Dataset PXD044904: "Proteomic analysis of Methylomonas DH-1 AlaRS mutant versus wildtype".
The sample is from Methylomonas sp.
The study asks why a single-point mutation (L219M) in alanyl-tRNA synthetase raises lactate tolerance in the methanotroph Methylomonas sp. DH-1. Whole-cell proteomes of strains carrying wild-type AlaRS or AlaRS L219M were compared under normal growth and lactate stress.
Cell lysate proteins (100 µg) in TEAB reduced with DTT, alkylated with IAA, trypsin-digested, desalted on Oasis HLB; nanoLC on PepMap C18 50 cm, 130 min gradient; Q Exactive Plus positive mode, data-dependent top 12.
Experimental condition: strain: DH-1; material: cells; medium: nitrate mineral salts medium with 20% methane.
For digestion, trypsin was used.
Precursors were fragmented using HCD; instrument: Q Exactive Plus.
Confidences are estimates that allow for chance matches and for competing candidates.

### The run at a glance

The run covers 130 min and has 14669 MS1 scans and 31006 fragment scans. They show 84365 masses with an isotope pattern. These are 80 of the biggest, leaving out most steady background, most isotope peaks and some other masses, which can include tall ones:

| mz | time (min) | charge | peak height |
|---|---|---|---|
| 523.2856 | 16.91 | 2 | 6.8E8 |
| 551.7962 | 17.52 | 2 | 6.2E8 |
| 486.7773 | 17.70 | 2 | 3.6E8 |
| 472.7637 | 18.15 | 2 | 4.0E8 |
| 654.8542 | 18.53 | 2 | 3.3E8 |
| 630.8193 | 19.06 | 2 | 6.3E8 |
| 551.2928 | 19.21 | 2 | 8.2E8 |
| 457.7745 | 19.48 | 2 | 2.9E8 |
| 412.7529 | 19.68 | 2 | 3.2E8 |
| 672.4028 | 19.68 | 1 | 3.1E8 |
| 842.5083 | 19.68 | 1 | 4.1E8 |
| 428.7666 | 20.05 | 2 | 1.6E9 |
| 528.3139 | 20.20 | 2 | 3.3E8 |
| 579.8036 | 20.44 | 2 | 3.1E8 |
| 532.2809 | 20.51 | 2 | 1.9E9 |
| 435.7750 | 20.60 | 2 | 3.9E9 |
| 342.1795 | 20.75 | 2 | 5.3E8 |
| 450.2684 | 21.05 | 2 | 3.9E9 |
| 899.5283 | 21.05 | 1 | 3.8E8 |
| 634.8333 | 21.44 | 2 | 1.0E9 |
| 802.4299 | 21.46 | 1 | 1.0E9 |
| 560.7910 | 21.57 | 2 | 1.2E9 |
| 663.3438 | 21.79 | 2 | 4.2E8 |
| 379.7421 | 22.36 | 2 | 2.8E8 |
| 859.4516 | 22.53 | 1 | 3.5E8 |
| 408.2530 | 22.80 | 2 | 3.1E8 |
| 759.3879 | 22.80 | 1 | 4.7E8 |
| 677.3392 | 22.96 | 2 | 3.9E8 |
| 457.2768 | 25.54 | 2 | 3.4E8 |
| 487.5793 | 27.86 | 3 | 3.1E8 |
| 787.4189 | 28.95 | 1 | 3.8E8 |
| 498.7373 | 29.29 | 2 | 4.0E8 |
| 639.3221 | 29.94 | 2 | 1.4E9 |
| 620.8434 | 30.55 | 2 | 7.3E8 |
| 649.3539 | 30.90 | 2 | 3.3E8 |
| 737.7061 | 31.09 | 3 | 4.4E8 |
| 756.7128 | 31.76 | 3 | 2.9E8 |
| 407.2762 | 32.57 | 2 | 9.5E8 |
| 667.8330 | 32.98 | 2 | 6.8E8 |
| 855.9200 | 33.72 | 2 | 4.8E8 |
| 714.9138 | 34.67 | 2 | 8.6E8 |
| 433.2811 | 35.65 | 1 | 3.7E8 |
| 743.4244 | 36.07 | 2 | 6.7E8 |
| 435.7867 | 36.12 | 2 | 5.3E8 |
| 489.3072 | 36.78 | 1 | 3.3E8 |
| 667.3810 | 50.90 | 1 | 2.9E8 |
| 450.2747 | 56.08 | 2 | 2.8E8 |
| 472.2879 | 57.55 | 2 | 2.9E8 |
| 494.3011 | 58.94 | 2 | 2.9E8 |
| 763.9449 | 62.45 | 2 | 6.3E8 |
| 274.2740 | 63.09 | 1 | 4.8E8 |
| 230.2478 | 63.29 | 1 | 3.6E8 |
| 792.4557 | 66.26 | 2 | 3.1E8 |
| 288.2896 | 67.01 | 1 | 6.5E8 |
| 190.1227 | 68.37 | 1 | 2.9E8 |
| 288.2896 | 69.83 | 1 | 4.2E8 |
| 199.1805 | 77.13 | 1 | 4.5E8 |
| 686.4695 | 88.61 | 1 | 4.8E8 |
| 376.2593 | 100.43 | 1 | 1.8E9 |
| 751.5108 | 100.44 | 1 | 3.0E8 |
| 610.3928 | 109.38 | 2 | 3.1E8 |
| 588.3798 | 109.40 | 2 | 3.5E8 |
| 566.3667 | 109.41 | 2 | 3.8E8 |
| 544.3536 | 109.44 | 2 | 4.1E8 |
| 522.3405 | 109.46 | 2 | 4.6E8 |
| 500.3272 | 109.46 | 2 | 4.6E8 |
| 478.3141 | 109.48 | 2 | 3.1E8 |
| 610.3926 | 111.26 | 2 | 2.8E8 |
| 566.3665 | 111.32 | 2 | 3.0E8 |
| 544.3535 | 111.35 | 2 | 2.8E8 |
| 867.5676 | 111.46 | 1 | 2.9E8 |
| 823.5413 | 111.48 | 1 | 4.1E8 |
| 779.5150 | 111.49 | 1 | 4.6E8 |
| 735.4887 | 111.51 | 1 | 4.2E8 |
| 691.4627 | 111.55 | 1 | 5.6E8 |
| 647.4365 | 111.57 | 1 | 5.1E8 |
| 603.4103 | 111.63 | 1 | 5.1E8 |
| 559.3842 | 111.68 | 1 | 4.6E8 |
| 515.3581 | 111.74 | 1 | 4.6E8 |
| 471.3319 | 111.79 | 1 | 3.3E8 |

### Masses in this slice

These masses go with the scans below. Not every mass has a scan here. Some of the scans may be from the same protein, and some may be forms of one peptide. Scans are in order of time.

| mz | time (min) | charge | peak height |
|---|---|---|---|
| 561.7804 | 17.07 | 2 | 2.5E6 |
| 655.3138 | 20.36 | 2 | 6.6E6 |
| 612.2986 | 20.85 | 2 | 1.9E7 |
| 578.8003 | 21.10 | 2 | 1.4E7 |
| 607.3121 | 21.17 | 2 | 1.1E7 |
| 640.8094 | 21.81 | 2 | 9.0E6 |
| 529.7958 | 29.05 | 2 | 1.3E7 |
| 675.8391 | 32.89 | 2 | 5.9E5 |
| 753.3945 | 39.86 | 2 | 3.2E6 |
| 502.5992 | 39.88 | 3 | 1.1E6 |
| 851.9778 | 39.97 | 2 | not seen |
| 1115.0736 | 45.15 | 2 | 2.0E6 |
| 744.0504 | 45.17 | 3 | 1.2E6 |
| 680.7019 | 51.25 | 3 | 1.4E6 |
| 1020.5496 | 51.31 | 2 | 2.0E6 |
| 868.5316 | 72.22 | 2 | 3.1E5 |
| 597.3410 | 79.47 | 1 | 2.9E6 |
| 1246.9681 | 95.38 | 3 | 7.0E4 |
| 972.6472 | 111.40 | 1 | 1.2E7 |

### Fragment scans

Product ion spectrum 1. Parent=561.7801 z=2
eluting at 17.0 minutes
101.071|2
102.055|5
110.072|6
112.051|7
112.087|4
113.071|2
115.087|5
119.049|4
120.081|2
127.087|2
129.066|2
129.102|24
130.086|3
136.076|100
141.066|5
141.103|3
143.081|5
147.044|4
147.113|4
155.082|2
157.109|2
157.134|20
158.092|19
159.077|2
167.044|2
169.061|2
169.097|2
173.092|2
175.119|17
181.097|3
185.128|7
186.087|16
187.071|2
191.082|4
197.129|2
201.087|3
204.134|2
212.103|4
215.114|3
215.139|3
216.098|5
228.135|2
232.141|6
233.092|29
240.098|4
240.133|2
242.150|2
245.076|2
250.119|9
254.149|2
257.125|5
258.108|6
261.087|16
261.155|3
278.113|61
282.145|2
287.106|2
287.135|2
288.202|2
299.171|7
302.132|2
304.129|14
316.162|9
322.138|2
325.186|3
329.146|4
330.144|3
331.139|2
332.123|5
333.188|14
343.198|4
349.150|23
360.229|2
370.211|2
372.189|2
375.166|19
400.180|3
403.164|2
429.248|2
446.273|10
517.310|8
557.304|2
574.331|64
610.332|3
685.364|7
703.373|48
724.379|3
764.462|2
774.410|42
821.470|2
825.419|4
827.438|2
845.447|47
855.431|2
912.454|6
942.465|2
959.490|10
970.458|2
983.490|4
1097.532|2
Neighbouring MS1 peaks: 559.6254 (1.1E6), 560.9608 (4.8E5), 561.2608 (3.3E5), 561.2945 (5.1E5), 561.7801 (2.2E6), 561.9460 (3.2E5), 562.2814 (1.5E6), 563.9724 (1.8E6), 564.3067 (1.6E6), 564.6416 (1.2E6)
Proposed peptide: YNAAEGAITGR
Probability: 99%
Close rivals: none in contention
Source protein: Photoactive yellow protein (A1356_22215, A0A291II69, Methylomonas koyamae)
Annotation: [(101.071, "int(GA-CO)"), (102.055, "imm. E"), (112.087, "imm. R-NH3"), (115.087, "int(AA-CO)"), (129.066, "int(GA)"), (136.076, "imm. Y"), (141.066, "int(TG-H2O)"), (143.081, "int(AA)"), (157.109, "y1-H2O"), (157.134, "int(AI-CO)"), (158.092, "y1-NH3"), (159.077, "int(TG)"), (169.061, "int(EG-H2O)"), (173.092, "int(AE-CO)"), (175.119, "y1"), (185.128, "int(AI)"), (186.087, "int(NA)"), (187.071, "int(EG)"), (197.129, "int(IT-H2O)"), (201.087, "int(AE)"), (215.114, "y2-NH3"), (215.139, "int(IT)"), (232.141, "y2"), (240.098, "int(AEG-H2O)"), (242.150, "int(GAI)"), (250.119, "a2"), (257.125, "int(NAA)"), (258.108, "int(AEG)"), (261.087, "b2-NH3"), (278.113, "b2"), (316.162, "y3-NH3"), (329.146, "int(AAEG)"), (331.139, "b3-H2O"), (332.123, "b3-NH3"), (333.188, "y3"), (343.198, "int(GAIT)"), (349.150, "b3"), (403.164, "b4-NH3"), (429.248, "y4-NH3"), (446.273, "y4"), (517.310, "y5"), (557.304, "y6-NH3"), (574.331, "y6"), (685.364, "y7-H2O"), (703.373, "y7"), (774.410, "y8"), (827.438, "y9-H2O"), (845.447, "y9"), (942.465, "y10-NH3"), (959.490, "y10")]

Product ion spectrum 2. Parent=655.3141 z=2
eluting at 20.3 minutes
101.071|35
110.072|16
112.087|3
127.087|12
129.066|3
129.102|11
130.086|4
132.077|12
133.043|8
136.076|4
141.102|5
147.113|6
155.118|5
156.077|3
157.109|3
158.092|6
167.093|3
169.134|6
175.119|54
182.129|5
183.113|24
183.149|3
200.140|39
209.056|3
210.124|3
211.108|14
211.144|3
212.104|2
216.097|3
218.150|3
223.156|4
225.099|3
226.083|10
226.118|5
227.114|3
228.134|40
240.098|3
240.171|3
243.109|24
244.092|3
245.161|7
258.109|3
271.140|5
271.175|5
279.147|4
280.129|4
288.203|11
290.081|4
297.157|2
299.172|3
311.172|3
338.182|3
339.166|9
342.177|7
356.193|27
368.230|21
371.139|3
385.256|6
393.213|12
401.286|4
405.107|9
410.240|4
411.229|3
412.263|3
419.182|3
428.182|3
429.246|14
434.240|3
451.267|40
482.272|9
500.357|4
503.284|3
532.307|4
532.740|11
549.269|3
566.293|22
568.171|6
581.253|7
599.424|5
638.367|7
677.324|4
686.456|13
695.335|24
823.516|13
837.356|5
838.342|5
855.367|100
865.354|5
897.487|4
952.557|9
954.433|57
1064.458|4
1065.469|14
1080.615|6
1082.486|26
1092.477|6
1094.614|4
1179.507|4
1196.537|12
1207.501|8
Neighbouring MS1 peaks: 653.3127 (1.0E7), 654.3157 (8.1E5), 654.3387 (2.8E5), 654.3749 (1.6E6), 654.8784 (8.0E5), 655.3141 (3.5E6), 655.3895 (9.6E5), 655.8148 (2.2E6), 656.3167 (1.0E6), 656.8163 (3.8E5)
Proposed peptide: INQVC(+57.02)EDYIR
Probability: 99%
Close rivals: none in contention
Source protein: Uridylate kinase (pyrH, A0A177NBW4, Methylomonas koyamae)
Annotation: [(101.071, "imm. Q"), (112.087, "imm. R-NH3"), (133.043, "imm. C(cam)"), (136.076, "imm. Y"), (157.109, "y1-H2O"), (158.092, "y1-NH3"), (175.119, "y1"), (200.140, "a2"), (210.124, "b2-H2O"), (211.108, "b2-NH3"), (228.134, "b2"), (243.109, "int(NQ)"), (271.175, "y2-NH3"), (288.203, "y2"), (290.081, "int(C(+57.02)E)"), (338.182, "b3-H2O"), (339.166, "b3-NH3"), (342.177, "int(NQV)"), (356.193, "b3"), (405.107, "int(C(+57.02)ED)"), (419.182, "y6-H2O++"), (428.182, "y6++"), (434.240, "y3-NH3"), (451.267, "y3"), (532.740, "y8-H2O++"), (549.269, "y4-NH3"), (566.293, "y4"), (568.171, "int(C(+57.02)EDY)"), (677.324, "y5-H2O"), (695.335, "y5"), (837.356, "y6-H2O"), (838.342, "y6-NH3"), (855.367, "y6"), (954.433, "y7"), (1065.469, "y8-NH3"), (1082.486, "y8"), (1179.507, "y9-NH3"), (1196.537, "y9")]

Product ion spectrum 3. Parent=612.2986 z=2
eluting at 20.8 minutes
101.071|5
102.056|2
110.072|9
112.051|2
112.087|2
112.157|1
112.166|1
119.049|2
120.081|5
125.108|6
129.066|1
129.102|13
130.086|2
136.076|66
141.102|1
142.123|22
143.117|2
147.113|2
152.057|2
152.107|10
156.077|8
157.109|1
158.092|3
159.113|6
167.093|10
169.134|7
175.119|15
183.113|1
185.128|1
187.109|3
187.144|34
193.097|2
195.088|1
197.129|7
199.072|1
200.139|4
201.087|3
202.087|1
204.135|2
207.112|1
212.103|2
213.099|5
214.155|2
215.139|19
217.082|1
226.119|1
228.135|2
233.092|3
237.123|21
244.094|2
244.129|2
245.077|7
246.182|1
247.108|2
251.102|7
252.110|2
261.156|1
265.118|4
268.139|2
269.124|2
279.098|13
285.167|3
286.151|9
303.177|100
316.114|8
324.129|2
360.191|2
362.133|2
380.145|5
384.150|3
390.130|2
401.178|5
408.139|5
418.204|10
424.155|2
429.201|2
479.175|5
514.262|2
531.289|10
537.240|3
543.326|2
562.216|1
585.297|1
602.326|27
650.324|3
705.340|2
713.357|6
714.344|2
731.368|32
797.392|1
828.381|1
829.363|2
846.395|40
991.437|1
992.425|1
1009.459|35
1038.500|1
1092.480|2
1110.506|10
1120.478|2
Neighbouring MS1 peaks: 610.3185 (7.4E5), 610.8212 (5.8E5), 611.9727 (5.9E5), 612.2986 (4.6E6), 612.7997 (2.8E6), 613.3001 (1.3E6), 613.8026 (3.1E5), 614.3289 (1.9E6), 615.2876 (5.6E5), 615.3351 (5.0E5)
Proposed peptide: LTYDEAIDQR
Probability: 99%
Close rivals: none in contention
Source protein: Uridylate kinase (pyrH, A0A177NBW4, Methylomonas koyamae)
Annotation: [(101.071, "imm. Q"), (102.056, "imm. E"), (112.087, "imm. R-NH3"), (136.076, "imm. Y"), (157.109, "y1-H2O"), (158.092, "y1-NH3"), (175.119, "y1"), (185.128, "int(AI)"), (187.144, "a2"), (197.129, "b2-H2O"), (201.087, "int(EA)"), (215.139, "b2"), (217.082, "int(DE-CO)"), (237.123, "int(TY-CO)"), (244.094, "int(DQ)"), (245.077, "int(DE)"), (247.108, "int(TY-H2O)"), (251.102, "int(YD-CO)"), (265.118, "int(TY)"), (279.098, "int(YD)"), (285.167, "y2-H2O"), (286.151, "y2-NH3"), (303.177, "y2"), (316.114, "int(DEA)"), (360.191, "b3-H2O"), (362.133, "int(TYD-H2O)"), (380.145, "int(TYD)"), (390.130, "int(YDE-H2O)"), (401.178, "y3-NH3"), (408.139, "int(YDE)"), (418.204, "y3"), (429.201, "int(DEAI)"), (479.175, "int(YDEA)"), (514.262, "y4-NH3"), (531.289, "y4"), (585.297, "y5-NH3"), (602.326, "y5"), (713.357, "y6-H2O"), (714.344, "y6-NH3"), (731.368, "y6"), (828.381, "y7-H2O"), (829.363, "y7-NH3"), (846.395, "y7"), (992.425, "y8-NH3"), (1009.459, "y8"), (1110.506, "y9")]

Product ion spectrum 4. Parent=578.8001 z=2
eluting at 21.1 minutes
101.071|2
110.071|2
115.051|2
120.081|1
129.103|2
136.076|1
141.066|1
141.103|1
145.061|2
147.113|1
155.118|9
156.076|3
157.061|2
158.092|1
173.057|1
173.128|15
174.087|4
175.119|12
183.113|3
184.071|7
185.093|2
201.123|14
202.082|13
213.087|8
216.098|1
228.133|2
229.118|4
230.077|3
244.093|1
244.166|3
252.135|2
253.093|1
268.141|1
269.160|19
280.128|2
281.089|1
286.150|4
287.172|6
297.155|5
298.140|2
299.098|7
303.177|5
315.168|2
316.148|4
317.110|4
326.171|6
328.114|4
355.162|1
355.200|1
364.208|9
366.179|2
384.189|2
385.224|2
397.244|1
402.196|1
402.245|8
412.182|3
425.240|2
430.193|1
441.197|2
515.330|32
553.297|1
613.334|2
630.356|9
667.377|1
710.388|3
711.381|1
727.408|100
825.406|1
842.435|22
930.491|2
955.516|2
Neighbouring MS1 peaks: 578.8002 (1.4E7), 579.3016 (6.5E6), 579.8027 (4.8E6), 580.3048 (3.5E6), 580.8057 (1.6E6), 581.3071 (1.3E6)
Proposed peptide: GGSIDPDIVQR
Probability: 99%
Close rivals: none in contention
Source protein: Uridylate kinase (pyrH, A0A177NBW4, Methylomonas koyamae)
Annotation: [(101.071, "imm. Q"), (115.051, "b2"), (145.061, "int(GS)"), (158.092, "y1-NH3"), (173.128, "int(SI-CO)"), (174.087, "a3"), (175.119, "y1"), (183.113, "int(SI-H2O)"), (184.071, "b3-H2O"), (185.093, "int(DP-CO)"), (201.123, "int(SI)"), (202.082, "b3"), (213.087, "int(DP)"), (228.133, "int(VQ)"), (229.118, "int(ID)"), (286.150, "y2-NH3"), (287.172, "a4"), (297.155, "b4-H2O"), (298.140, "int(SID-H2O)"), (303.177, "y2"), (315.168, "b4"), (316.148, "int(SID)"), (326.171, "int(IDP)"), (328.114, "int(DPD)"), (355.200, "y6-H2O++"), (364.208, "y6++"), (402.196, "a5"), (402.245, "y3"), (412.182, "b5-H2O"), (425.240, "int(PDIV)"), (430.193, "b5"), (441.197, "int(IDPD)"), (515.330, "y4"), (553.297, "int(PDIVQ)"), (613.334, "y5-NH3"), (630.356, "y5"), (710.388, "y6-NH3"), (727.408, "y6"), (825.406, "y7-NH3"), (842.435, "y7"), (955.516, "y8")]

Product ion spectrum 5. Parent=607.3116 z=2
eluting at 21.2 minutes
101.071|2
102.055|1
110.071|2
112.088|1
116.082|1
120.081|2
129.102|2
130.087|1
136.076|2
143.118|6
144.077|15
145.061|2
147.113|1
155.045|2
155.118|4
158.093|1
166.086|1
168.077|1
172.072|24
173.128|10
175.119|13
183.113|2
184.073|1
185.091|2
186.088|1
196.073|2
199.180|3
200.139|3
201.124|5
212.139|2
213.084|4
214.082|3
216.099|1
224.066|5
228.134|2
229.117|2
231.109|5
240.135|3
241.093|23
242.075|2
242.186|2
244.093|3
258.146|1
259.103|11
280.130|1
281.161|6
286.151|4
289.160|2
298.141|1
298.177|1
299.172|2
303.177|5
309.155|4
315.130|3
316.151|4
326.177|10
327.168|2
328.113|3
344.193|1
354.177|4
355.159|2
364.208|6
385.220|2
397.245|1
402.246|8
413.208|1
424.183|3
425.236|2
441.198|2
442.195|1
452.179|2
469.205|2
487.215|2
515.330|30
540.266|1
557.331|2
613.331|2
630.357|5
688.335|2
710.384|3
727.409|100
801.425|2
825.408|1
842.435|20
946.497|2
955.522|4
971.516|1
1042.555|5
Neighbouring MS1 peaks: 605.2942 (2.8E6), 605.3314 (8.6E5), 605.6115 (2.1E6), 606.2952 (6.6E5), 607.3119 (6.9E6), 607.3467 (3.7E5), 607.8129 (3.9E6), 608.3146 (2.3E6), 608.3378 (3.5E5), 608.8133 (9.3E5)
Compared with scan 4, the neutral mass is about 57.02 Da heavier. Shared peaks include scan 4's y2, y3, y4, y5, y6, y6++, y7 and y8. Shifted by that mass: scan 4's b2 to 172.072, b3 to 259.103, b5 to 487.215.
Proposed peptide: (+57.02)-GGSIDPDIVQR
Probability: 70%
Close rivals: none in contention
Source protein: Uridylate kinase (pyrH, A0A177NBW4, Methylomonas koyamae), if the peptide is right
Annotation: [(101.071, "imm. Q"), (112.088, "imm. R-NH3"), (144.077, "a2"), (145.061, "int(GS)"), (158.093, "y1-NH3"), (172.072, "b2"), (173.128, "int(SI-CO)"), (175.119, "y1"), (183.113, "int(SI-H2O)"), (200.139, "int(VQ-CO)"), (201.124, "int(SI)"), (228.134, "int(VQ)"), (229.117, "int(ID)"), (231.109, "a3"), (240.135, "int(GSI-H2O)"), (241.093, "b3-H2O"), (258.146, "int(GSI)"), (259.103, "b3"), (286.151, "y2-NH3"), (298.141, "int(SID-H2O)"), (303.177, "y2"), (316.151, "int(SID)"), (328.113, "int(DPD)"), (354.177, "b4-H2O"), (364.208, "y6++"), (385.220, "y3-NH3"), (402.246, "y3"), (413.208, "y7-NH3++"), (425.236, "int(PDIV)"), (441.198, "int(IDPD)"), (469.205, "b5-H2O"), (487.215, "b5"), (515.330, "y4"), (613.331, "y5-NH3"), (630.357, "y5"), (710.384, "y6-NH3"), (727.409, "y6"), (825.408, "y7-NH3"), (842.435, "y7"), (955.522, "y8"), (1042.555, "y9")]

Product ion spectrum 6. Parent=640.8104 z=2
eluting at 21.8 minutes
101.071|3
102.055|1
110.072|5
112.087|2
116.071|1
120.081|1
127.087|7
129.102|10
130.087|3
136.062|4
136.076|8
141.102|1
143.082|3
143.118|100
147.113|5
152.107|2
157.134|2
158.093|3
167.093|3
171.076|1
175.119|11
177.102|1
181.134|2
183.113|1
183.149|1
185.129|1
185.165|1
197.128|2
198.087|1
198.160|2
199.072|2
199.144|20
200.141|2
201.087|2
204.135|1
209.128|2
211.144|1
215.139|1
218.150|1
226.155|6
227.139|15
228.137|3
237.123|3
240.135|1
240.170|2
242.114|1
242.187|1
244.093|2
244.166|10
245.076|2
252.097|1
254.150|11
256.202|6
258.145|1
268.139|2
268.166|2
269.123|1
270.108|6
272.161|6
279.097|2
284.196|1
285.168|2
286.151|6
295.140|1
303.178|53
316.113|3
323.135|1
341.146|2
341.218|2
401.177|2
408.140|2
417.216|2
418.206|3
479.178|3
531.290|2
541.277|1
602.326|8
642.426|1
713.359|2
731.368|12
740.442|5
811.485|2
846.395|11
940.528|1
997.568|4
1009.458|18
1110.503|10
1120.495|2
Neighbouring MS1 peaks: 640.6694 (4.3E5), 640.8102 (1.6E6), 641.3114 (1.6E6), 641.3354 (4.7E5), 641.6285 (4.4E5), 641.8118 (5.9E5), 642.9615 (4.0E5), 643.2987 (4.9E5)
Against scan 3, the neutral mass is about 57.02 Da heavier. Shared peaks include scan 3's y2, y3, y4, y5, y6, y7, y8 and y9. Shifted by that mass: scan 3's b2 to 272.161.
Proposed peptide: (+57.02)-LTYDEAIDQR
Probability: 90%
Close rivals: none in contention
Source protein: Uridylate kinase (pyrH, A0A177NBW4, Methylomonas koyamae)
Annotation: [(101.071, "imm. Q"), (102.055, "imm. E"), (112.087, "imm. R-NH3"), (136.076, "imm. Y"), (143.118, "a1"), (157.134, "int(AI-CO)"), (158.093, "y1-NH3"), (175.119, "y1"), (185.129, "int(AI)"), (201.087, "int(EA)"), (244.093, "int(DQ)"), (244.166, "a2"), (245.076, "int(DE)"), (254.150, "b2-H2O"), (272.161, "b2"), (279.097, "int(YD)"), (285.168, "y2-H2O"), (286.151, "y2-NH3"), (303.178, "y2"), (316.113, "int(DEA)"), (401.177, "y3-NH3"), (408.140, "int(YDE)"), (417.216, "b3-H2O"), (418.206, "y3"), (479.178, "int(YDEA)"), (531.290, "y4"), (602.326, "y5"), (713.359, "y6-H2O"), (731.368, "y6"), (846.395, "y7"), (1009.458, "y8"), (1110.503, "y9")]

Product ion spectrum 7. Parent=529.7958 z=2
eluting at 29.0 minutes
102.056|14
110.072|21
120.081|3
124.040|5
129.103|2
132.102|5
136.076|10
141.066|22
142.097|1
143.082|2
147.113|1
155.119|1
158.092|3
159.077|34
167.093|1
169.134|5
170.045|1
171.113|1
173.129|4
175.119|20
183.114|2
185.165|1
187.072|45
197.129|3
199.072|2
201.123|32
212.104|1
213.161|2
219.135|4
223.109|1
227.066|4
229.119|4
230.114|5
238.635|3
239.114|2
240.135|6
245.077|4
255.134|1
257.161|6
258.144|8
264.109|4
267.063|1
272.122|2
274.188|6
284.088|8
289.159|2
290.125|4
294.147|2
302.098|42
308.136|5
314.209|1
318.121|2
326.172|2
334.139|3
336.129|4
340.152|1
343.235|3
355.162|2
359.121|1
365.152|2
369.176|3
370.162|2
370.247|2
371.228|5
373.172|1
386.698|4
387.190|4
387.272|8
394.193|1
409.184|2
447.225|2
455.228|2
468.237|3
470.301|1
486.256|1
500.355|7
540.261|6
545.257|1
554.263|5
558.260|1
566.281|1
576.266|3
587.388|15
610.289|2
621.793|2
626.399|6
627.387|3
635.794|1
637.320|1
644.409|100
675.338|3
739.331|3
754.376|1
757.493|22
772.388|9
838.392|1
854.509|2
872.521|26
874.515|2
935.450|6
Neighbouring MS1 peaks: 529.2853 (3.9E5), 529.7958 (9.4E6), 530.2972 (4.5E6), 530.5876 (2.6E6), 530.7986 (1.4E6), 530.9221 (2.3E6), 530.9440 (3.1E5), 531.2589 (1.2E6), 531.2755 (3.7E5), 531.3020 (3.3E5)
Proposed peptide: GEDIGSLIVR
Probability: 99%
Close rivals: none in contention
Source protein: Uridylate kinase (pyrH, A0A177NBW4, Methylomonas koyamae)
Annotation: [(102.056, "imm. E"), (158.092, "y1-NH3"), (159.077, "a2"), (171.113, "int(IG)"), (173.129, "int(SL-CO)"), (175.119, "y1"), (183.114, "int(SL-H2O)"), (185.165, "int(IV-CO)"), (187.072, "b2"), (201.123, "int(SL)"), (213.161, "int(IV)"), (227.066, "int(ED-H2O)"), (229.119, "int(DI)"), (240.135, "int(IGS-H2O)"), (245.077, "int(ED)"), (257.161, "y2-NH3"), (258.144, "int(IGS)"), (274.188, "y2"), (284.088, "b3-H2O"), (302.098, "b3"), (314.209, "int(SLI)"), (370.247, "y3-NH3"), (371.228, "int(IGSL)"), (373.172, "int(DIGS)"), (387.272, "y3"), (500.355, "y4"), (587.388, "y5"), (626.399, "y6-H2O"), (627.387, "y6-NH3"), (644.409, "y6"), (757.493, "y7"), (854.509, "y8-H2O"), (872.521, "y8")]

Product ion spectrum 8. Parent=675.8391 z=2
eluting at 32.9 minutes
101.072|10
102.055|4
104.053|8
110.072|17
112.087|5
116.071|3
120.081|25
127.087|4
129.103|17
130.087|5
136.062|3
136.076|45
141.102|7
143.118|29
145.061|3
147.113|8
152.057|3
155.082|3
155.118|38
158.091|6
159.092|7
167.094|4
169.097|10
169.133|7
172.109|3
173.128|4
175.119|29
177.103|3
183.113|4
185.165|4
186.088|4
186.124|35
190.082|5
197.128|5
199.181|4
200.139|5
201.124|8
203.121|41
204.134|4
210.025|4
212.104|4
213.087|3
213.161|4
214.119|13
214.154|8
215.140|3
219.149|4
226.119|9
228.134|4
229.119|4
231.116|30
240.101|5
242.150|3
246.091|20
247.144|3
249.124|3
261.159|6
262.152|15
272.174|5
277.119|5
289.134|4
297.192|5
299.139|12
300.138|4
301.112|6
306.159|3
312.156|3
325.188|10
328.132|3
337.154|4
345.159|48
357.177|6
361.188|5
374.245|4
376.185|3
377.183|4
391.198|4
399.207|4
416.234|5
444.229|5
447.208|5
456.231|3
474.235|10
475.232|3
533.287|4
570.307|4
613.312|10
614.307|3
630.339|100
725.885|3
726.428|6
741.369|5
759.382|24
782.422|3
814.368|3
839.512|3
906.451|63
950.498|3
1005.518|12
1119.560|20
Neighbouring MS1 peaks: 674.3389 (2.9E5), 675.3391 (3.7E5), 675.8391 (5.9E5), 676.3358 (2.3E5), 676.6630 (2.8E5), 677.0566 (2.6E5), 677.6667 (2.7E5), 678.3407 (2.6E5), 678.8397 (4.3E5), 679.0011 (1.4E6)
Proposed peptide: VMNVFEPGAVMR as its M+1 isotope
Probability: 99%
Close rivals: none in contention
Source protein: Uridylate kinase (pyrH, A0A177NBW4, Methylomonas koyamae)
Annotation: [(102.055, "imm. E"), (104.053, "imm. M"), (112.087, "imm. R-NH3"), (120.081, "imm. F"), (127.087, "int(PG-CO)"), (155.082, "int(PG)"), (158.091, "y1-NH3"), (175.119, "y1"), (186.124, "int(NV-CO)"), (203.121, "a2"), (214.119, "int(NV)"), (219.149, "int(VF-CO)"), (226.119, "int(PGA)"), (228.134, "int(GAV)"), (231.116, "b2"), (246.091, "int(MN)"), (247.144, "int(VF)"), (249.124, "int(FE-CO)"), (277.119, "int(FE)"), (289.134, "y2-NH3"), (306.159, "y2"), (325.188, "int(PGAV)"), (328.132, "b3-NH3"), (345.159, "b3"), (361.188, "int(NVF)"), (376.185, "int(VFE)"), (416.234, "a4"), (444.229, "b4"), (456.231, "int(PGAVM)"), (533.287, "y5"), (613.312, "y6-NH3"), (630.339, "y6"), (741.369, "y7-H2O"), (759.382, "y7"), (906.451, "y8"), (1005.518, "y9"), (1119.560, "y10")]

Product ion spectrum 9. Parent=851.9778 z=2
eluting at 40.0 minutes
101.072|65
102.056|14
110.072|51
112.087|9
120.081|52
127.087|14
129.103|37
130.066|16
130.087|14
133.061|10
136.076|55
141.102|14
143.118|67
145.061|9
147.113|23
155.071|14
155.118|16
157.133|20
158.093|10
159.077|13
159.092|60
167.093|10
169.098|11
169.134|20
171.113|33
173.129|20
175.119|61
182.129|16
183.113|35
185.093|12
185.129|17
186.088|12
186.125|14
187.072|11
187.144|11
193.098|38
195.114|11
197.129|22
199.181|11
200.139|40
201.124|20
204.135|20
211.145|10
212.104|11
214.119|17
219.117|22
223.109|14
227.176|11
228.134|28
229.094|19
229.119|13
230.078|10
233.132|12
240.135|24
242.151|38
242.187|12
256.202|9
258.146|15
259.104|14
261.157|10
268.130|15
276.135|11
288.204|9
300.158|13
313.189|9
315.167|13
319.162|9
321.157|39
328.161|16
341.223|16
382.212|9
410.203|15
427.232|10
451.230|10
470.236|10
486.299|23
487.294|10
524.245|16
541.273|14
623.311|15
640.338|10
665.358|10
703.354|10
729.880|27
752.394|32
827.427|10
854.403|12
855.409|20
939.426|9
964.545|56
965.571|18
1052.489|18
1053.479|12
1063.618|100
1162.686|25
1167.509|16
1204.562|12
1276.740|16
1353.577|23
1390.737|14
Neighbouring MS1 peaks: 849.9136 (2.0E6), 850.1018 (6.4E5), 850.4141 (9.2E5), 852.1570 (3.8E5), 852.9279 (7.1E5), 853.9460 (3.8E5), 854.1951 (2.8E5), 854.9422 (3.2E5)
Proposed peptide: VAAANNVVIVSTIFER
Probability: 99%
Close rivals: none in contention
Source protein: Acyltransferase (A1356_13345, A0AA91DC13, Methylomonas koyamae)
Annotation: [(102.056, "imm. E"), (112.087, "imm. R-NH3"), (120.081, "imm. F"), (143.118, "a2"), (158.093, "y1-NH3"), (171.113, "b2"), (175.119, "y1"), (214.119, "int(AAA)"), (242.151, "b3"), (313.189, "b4"), (328.161, "int(NNV)"), (410.203, "b5-NH3"), (427.232, "b5"), (451.230, "y3"), (524.245, "b6-NH3"), (541.273, "b6"), (623.311, "b7-NH3"), (640.338, "b7"), (665.358, "y5"), (752.394, "y6"), (964.545, "y8"), (1063.618, "y9"), (1162.686, "y10"), (1276.740, "y11")]

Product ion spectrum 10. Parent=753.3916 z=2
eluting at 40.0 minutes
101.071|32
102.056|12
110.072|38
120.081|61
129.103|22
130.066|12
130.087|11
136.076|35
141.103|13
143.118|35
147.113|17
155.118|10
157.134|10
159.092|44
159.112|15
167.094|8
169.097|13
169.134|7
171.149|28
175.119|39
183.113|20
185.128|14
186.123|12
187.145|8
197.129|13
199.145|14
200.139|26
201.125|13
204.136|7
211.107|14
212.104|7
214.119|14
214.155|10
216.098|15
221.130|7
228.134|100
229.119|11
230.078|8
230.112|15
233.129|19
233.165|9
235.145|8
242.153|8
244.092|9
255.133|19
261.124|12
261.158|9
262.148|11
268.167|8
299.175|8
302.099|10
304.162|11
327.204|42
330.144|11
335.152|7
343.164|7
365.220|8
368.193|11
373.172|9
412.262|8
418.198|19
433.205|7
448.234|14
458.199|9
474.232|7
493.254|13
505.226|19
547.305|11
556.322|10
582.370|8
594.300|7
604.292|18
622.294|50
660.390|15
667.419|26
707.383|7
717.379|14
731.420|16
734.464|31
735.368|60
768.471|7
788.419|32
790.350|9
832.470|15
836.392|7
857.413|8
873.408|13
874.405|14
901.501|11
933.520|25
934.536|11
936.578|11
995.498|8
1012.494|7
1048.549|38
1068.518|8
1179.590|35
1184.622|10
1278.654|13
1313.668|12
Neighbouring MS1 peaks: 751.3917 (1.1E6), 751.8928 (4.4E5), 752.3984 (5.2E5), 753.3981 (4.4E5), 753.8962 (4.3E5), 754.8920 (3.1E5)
Proposed peptide: LNVMDTTALVLC(+57.02)R
Probability: 99%
Close rivals: none in contention
Source protein: Uridylate kinase (pyrH, A0A177NBW4, Methylomonas koyamae)
Annotation: [(175.119, "y1"), (200.139, "a2"), (211.107, "b2-NH3"), (228.134, "b2"), (327.204, "b3"), (335.152, "y2"), (448.234, "y3"), (547.305, "y4"), (660.390, "y5"), (731.420, "y6"), (832.470, "y7"), (933.520, "y8"), (1048.549, "y9"), (1179.590, "y10"), (1278.654, "y11"), (1313.668, "b12-H2O")]

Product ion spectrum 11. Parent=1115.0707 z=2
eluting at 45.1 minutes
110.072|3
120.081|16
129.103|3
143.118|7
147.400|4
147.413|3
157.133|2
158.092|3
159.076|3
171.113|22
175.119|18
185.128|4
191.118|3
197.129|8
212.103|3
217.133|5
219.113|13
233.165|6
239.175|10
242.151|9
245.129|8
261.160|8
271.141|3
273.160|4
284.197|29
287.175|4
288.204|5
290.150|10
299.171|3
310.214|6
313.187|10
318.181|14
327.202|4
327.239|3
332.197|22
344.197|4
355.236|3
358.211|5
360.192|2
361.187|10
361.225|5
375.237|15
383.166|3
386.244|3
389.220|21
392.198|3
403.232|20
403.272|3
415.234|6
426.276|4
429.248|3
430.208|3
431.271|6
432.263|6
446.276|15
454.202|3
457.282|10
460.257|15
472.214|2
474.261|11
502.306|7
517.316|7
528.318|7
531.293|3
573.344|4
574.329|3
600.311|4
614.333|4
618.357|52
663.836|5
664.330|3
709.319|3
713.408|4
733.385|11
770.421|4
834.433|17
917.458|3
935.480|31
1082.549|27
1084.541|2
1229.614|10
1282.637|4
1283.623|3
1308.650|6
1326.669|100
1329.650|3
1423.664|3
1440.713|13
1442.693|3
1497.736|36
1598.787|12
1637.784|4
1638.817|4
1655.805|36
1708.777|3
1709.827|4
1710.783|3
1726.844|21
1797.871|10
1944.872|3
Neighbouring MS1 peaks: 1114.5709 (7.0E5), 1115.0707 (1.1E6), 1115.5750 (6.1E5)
Proposed peptide: VAIFAAGTGNPFFTTDTAASLR as its M+1 isotope
Probability: 99%
Close rivals: none in contention
Source protein: Uridylate kinase (pyrH, A0A177NBW4, Methylomonas koyamae)
Annotation: [(120.081, "imm. F"), (143.118, "a2"), (157.133, "int(AI-CO)"), (158.092, "y1-NH3"), (159.076, "int(GT)"), (171.113, "b2"), (175.119, "y1"), (185.128, "int(AI)"), (191.118, "int(FA-CO)"), (212.103, "int(NP)"), (217.133, "int(PF-CO)"), (219.113, "int(FA)"), (233.165, "int(IF-CO)"), (245.129, "int(PF)"), (261.160, "int(IF)"), (284.197, "b3"), (288.204, "y2"), (290.150, "int(FAA)"), (332.197, "int(AIF)"), (358.211, "y3-NH3"), (375.237, "y3"), (392.198, "int(PFF)"), (403.232, "int(AIFA)"), (429.248, "y4-NH3"), (446.276, "y4"), (502.306, "b5"), (573.344, "b6"), (618.357, "y6"), (663.836, "y12++"), (709.319, "int(PFFTTD)"), (733.385, "y7"), (770.421, "b9-H2O"), (834.433, "y8"), (935.480, "y9"), (1082.549, "y10"), (1229.614, "y11"), (1308.650, "y12-H2O"), (1326.669, "y12"), (1440.713, "y13"), (1497.736, "y14"), (1598.787, "y15"), (1637.784, "y16-H2O"), (1655.805, "y16"), (1709.827, "y17-NH3"), (1726.844, "y17"), (1797.871, "y18")]

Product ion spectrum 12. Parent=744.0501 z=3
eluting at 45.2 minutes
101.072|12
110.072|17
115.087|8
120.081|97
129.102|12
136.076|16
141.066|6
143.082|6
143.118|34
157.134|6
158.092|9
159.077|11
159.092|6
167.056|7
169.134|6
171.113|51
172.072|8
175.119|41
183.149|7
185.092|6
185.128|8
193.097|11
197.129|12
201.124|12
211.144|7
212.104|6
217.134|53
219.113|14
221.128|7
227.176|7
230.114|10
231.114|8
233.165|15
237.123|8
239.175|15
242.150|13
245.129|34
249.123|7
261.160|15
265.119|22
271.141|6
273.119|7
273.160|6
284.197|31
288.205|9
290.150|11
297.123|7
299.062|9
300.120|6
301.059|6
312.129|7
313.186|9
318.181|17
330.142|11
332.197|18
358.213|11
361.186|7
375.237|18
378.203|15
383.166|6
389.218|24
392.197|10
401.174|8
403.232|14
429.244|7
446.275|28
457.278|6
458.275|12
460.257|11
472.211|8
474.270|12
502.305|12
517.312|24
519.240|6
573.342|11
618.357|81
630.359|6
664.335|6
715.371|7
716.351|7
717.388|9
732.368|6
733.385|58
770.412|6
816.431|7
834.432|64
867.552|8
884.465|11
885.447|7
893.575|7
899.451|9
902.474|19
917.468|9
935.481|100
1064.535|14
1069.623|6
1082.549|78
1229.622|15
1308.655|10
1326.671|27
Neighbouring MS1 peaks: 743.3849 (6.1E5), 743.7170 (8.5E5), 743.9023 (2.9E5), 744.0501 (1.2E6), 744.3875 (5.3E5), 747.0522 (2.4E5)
Proposed peptide: VAIFAAGTGNPFFTTDTAASLR as its M+2 isotope
Probability: 99%
Close rivals: none in contention
Source protein: Uridylate kinase (pyrH, A0A177NBW4, Methylomonas koyamae)
Annotation: [(115.087, "int(AA-CO)"), (120.081, "imm. F"), (141.066, "int(GT-H2O)"), (143.082, "int(AA)"), (143.118, "a2"), (157.134, "int(AI-CO)"), (158.092, "y1-NH3"), (159.077, "int(GT)"), (171.113, "b2"), (172.072, "int(GN)"), (175.119, "y1"), (185.128, "int(AI)"), (201.124, "int(SL)"), (212.104, "int(NP)"), (217.134, "int(PF-CO)"), (219.113, "int(FA)"), (221.128, "int(FT-CO)"), (230.114, "int(AGT)"), (231.114, "int(FT-H2O)"), (233.165, "int(IF-CO)"), (245.129, "int(PF)"), (249.123, "int(FT)"), (261.160, "int(IF)"), (273.119, "int(TGN)"), (284.197, "b3"), (288.205, "y2"), (290.150, "int(FAA)"), (330.142, "int(GTGN)"), (332.197, "int(AIF)"), (358.213, "y3-NH3"), (375.237, "y3"), (392.197, "int(PFF)"), (403.232, "int(AIFA)"), (429.244, "y4-NH3"), (446.275, "y4"), (502.305, "b5"), (517.312, "y5"), (573.342, "b6"), (618.357, "y6"), (630.359, "b7"), (715.371, "y7-H2O"), (733.385, "y7"), (834.432, "y8"), (884.465, "b10-H2O"), (885.447, "b10-NH3"), (899.451, "y18++"), (902.474, "b10"), (917.468, "y9-H2O"), (935.481, "y9"), (1064.535, "y10-H2O"), (1082.549, "y10"), (1229.622, "y11"), (1308.655, "y12-H2O"), (1326.671, "y12")]

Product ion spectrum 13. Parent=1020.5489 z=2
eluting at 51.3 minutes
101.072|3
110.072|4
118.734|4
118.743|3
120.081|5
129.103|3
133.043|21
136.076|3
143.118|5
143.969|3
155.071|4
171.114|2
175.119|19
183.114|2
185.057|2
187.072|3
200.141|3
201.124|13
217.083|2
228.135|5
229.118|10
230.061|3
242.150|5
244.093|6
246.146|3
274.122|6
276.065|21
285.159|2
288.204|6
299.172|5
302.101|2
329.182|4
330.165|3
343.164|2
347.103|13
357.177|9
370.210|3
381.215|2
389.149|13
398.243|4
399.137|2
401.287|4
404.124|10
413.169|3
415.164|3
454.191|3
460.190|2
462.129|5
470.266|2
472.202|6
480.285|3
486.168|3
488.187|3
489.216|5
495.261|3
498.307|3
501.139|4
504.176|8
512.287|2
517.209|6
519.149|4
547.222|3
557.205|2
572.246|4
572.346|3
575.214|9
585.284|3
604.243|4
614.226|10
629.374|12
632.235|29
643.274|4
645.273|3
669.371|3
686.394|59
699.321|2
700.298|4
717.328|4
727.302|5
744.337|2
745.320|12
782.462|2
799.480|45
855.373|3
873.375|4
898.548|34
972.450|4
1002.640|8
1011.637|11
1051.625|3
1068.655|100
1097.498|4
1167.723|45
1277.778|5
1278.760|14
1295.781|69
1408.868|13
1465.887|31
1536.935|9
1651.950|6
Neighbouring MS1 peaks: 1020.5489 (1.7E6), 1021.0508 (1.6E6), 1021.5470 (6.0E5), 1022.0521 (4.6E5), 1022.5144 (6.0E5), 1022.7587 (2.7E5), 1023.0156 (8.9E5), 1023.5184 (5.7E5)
Proposed peptide: DLC(+57.02)DAGIQVGLVIGGGNILR
Probability: 99%
Close rivals: none in contention
Source protein: Uridylate kinase (pyrH, A0A177NBW4, Methylomonas koyamae)
Annotation: [(101.072, "imm. Q"), (133.043, "imm. C(cam)"), (143.118, "int(GI-CO)"), (171.114, "int(GI)"), (175.119, "y1"), (187.072, "int(DA)"), (200.141, "int(QV-CO)"), (201.124, "a2"), (228.135, "int(QV)"), (229.118, "b2"), (242.150, "int(IQ)"), (244.093, "int(DAG)"), (274.122, "int(LC(+57.02))"), (276.065, "int(C(+57.02)D)"), (288.204, "y2"), (299.172, "int(GIQ)"), (347.103, "int(C(+57.02)DA)"), (357.177, "int(DAGI)"), (370.210, "int(AGIQ)"), (389.149, "b3"), (398.243, "int(GIQV)"), (401.287, "y3"), (404.124, "int(C(+57.02)DAG)"), (460.190, "int(LC(+57.02)DA)"), (486.168, "b4-H2O"), (498.307, "y4-NH3"), (504.176, "b4"), (547.222, "a5"), (557.205, "b5-H2O"), (572.346, "y5"), (575.214, "b5"), (604.243, "a6"), (614.226, "b6-H2O"), (629.374, "y6"), (632.235, "b6"), (669.371, "y7-NH3"), (686.394, "y7"), (717.328, "a7"), (727.302, "b7-H2O"), (745.320, "b7"), (799.480, "y8"), (855.373, "b8-H2O"), (873.375, "b8"), (898.548, "y9"), (972.450, "b9"), (1011.637, "y10"), (1051.625, "y11-NH3"), (1068.655, "y11"), (1167.723, "y12"), (1278.760, "y13-NH3"), (1295.781, "y13"), (1408.868, "y14"), (1465.887, "y15"), (1536.935, "y16"), (1651.950, "y17")]

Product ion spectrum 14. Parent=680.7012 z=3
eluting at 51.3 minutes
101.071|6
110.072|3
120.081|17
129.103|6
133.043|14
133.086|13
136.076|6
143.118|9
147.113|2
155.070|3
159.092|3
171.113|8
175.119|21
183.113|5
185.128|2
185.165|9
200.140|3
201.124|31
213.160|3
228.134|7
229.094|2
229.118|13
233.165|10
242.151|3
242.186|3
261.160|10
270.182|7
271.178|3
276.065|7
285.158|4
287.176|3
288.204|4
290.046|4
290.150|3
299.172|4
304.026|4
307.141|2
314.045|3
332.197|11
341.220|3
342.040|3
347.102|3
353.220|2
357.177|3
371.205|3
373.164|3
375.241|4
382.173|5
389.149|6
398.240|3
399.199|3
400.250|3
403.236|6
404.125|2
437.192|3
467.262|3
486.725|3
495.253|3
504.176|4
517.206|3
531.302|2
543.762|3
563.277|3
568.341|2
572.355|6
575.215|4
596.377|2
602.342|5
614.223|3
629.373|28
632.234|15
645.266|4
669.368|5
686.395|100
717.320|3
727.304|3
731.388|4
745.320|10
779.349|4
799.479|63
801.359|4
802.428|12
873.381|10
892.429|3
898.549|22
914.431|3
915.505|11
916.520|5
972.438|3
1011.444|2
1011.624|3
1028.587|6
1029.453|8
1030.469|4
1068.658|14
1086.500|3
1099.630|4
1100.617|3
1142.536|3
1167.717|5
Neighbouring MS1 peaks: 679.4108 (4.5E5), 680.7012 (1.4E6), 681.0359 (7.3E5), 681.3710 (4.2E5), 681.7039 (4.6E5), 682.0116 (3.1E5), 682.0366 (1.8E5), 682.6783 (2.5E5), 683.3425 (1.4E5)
Same neutral mass as scan 13, at another charge and at about the same time. The peaks in common include that scan's y5, y6, y7, y8, y9, y10, y11 and y12.
Proposed peptide: DLC(+57.02)DAGIQVGLVIGGGNILR
Probability: 99%
Close rivals: none in contention
Source protein: Uridylate kinase (pyrH, A0A177NBW4, Methylomonas koyamae)
Annotation: [(101.071, "imm. Q"), (133.043, "imm. C(cam)"), (143.118, "int(GI-CO)"), (171.113, "int(GI)"), (175.119, "y1"), (185.165, "int(LV-CO)"), (200.140, "int(QV-CO)"), (201.124, "a2"), (213.160, "int(LV)"), (228.134, "int(QV)"), (229.094, "int(GGN)"), (229.118, "b2"), (242.151, "int(IQ)"), (270.182, "int(VGL)"), (271.178, "y2-NH3"), (276.065, "int(C(+57.02)D)"), (285.158, "int(QVG)"), (288.204, "y2"), (299.172, "int(GIQ)"), (341.220, "int(IQV)"), (347.102, "int(C(+57.02)DA)"), (357.177, "int(DAGI)"), (389.149, "b3"), (398.240, "int(GIQV)"), (404.125, "int(C(+57.02)DAG)"), (504.176, "b4"), (572.355, "y5"), (575.215, "b5"), (614.223, "b6-H2O"), (629.373, "y6"), (632.234, "b6"), (669.368, "y7-NH3"), (686.395, "y7"), (717.320, "a7"), (727.304, "b7-H2O"), (745.320, "b7"), (799.479, "y8"), (873.381, "b8"), (898.549, "y9"), (972.438, "b9"), (1011.444, "b10-H2O"), (1011.624, "y10"), (1068.658, "y11"), (1167.717, "y12")]
Probable co-eluting peptide: LFALLAEAGWLR (2+), giving b2 261.160, b3 332.197, y4 531.302, y5 602.342, y6 731.388, y8 915.505, y9 1028.587, y10 1099.630

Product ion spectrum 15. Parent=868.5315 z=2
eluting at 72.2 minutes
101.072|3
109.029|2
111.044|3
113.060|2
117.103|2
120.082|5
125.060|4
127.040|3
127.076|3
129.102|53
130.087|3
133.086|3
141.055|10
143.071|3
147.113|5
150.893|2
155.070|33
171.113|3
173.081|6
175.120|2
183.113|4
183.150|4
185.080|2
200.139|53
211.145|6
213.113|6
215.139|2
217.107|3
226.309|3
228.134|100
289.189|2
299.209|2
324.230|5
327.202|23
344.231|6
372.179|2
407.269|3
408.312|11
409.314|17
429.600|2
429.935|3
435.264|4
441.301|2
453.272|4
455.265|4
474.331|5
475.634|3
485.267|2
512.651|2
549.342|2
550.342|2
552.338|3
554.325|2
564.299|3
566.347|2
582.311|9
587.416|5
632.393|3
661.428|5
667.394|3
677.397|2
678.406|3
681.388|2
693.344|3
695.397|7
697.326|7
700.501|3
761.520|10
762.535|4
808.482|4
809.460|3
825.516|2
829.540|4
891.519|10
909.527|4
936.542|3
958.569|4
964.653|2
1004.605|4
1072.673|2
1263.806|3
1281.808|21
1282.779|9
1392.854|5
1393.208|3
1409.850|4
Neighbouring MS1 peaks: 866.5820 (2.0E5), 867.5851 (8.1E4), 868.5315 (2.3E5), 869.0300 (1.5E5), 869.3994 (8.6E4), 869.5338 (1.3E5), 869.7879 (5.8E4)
Proposed peptide: (+57.02)-VAVQPLLEELLTLLK
Probability: 75%
Close rivals: none in contention
Source protein: histidine kinase (A1356_06255, A0AA91I6D2, Methylomonas koyamae), if the peptide is right
Annotation: [(101.072, "imm. Q"), (129.102, "a1"), (130.087, "y1-NH3"), (147.113, "y1"), (171.113, "int(AV)"), (183.150, "int(PL-CO)"), (200.139, "a2"), (211.145, "int(PL)"), (215.139, "int(LT)"), (228.134, "b2"), (299.209, "a3"), (324.230, "int(PLL)"), (327.202, "b3"), (372.179, "int(LEE)"), (453.272, "int(PLLE)"), (455.265, "b4"), (474.331, "y4"), (582.311, "int(PLLEE)"), (587.416, "y5"), (632.393, "y11-H2O++"), (695.397, "int(PLLEEL)"), (700.501, "y6"), (829.540, "y7"), (958.569, "y8"), (1263.806, "y11-H2O"), (1281.808, "y11"), (1392.854, "y12-NH3"), (1409.850, "y12")]

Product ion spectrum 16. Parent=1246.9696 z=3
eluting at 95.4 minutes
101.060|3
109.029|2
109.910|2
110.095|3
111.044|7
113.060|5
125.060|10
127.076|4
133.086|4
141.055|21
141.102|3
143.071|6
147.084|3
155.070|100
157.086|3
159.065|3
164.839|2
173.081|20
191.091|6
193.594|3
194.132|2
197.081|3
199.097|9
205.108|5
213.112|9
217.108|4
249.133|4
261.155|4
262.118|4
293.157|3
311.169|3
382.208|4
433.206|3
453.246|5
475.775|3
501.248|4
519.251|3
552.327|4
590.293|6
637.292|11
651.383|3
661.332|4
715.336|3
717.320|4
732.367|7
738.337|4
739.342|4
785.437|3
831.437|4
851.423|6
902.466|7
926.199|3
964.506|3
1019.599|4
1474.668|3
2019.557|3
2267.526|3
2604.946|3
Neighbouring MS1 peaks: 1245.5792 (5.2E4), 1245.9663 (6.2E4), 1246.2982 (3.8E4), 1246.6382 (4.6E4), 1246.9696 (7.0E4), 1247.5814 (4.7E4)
Proposed peptide: unidentified

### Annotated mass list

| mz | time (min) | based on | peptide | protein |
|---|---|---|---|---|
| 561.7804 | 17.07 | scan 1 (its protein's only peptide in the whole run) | YNAAEGAITGR | Photoactive yellow protein (A0A291II69) (rests on one peptide) |
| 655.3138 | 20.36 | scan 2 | INQVC(+57.02)EDYIR | pyrH |
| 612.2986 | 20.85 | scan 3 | LTYDEAIDQR | pyrH |
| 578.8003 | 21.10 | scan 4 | GGSIDPDIVQR | pyrH |
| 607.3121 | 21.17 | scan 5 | (+57.02)-GGSIDPDIVQR (uncertain) | pyrH, if the peptide is right |
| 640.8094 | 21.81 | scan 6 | (+57.02)-LTYDEAIDQR | pyrH |
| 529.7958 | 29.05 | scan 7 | GEDIGSLIVR | pyrH |
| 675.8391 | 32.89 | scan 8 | VMNVFEPGAVMR as its M+1 isotope | pyrH |
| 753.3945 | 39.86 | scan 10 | LNVMDTTALVLC(+57.02)R | pyrH |
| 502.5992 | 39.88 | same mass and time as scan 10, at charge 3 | LNVMDTTALVLC(+57.02)R | pyrH |
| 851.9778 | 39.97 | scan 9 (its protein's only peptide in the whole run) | VAAANNVVIVSTIFER | Acyltransferase (A0AA91DC13) (rests on one peptide) |
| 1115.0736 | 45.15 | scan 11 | VAIFAAGTGNPFFTTDTAASLR as its M+1 isotope | pyrH |
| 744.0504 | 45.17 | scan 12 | VAIFAAGTGNPFFTTDTAASLR as its M+2 isotope | pyrH |
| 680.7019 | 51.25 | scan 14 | DLC(+57.02)DAGIQVGLVIGGGNILR | pyrH |
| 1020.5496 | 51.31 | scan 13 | DLC(+57.02)DAGIQVGLVIGGGNILR | pyrH |
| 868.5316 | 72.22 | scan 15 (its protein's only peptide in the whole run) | (+57.02)-VAVQPLLEELLTLLK (uncertain) | histidine kinase (A0AA91I6D2), if the peptide is right (rests on one peptide) |
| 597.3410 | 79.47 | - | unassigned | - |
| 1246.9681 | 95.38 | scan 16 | unassigned | - |
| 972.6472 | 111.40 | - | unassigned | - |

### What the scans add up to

- Scans 2, 3, 4, 6, 7, 8, 10, 11, 12, 13 and 14: 8 peptides of Uridylate kinase (pyrH, A0A177NBW4, Methylomonas koyamae). These scans cover residues 23-33, 40-59, 107-116, 128-149, 184-206, 214-225 and 229-238 of its 239 residues. Scan 5 may belong here too.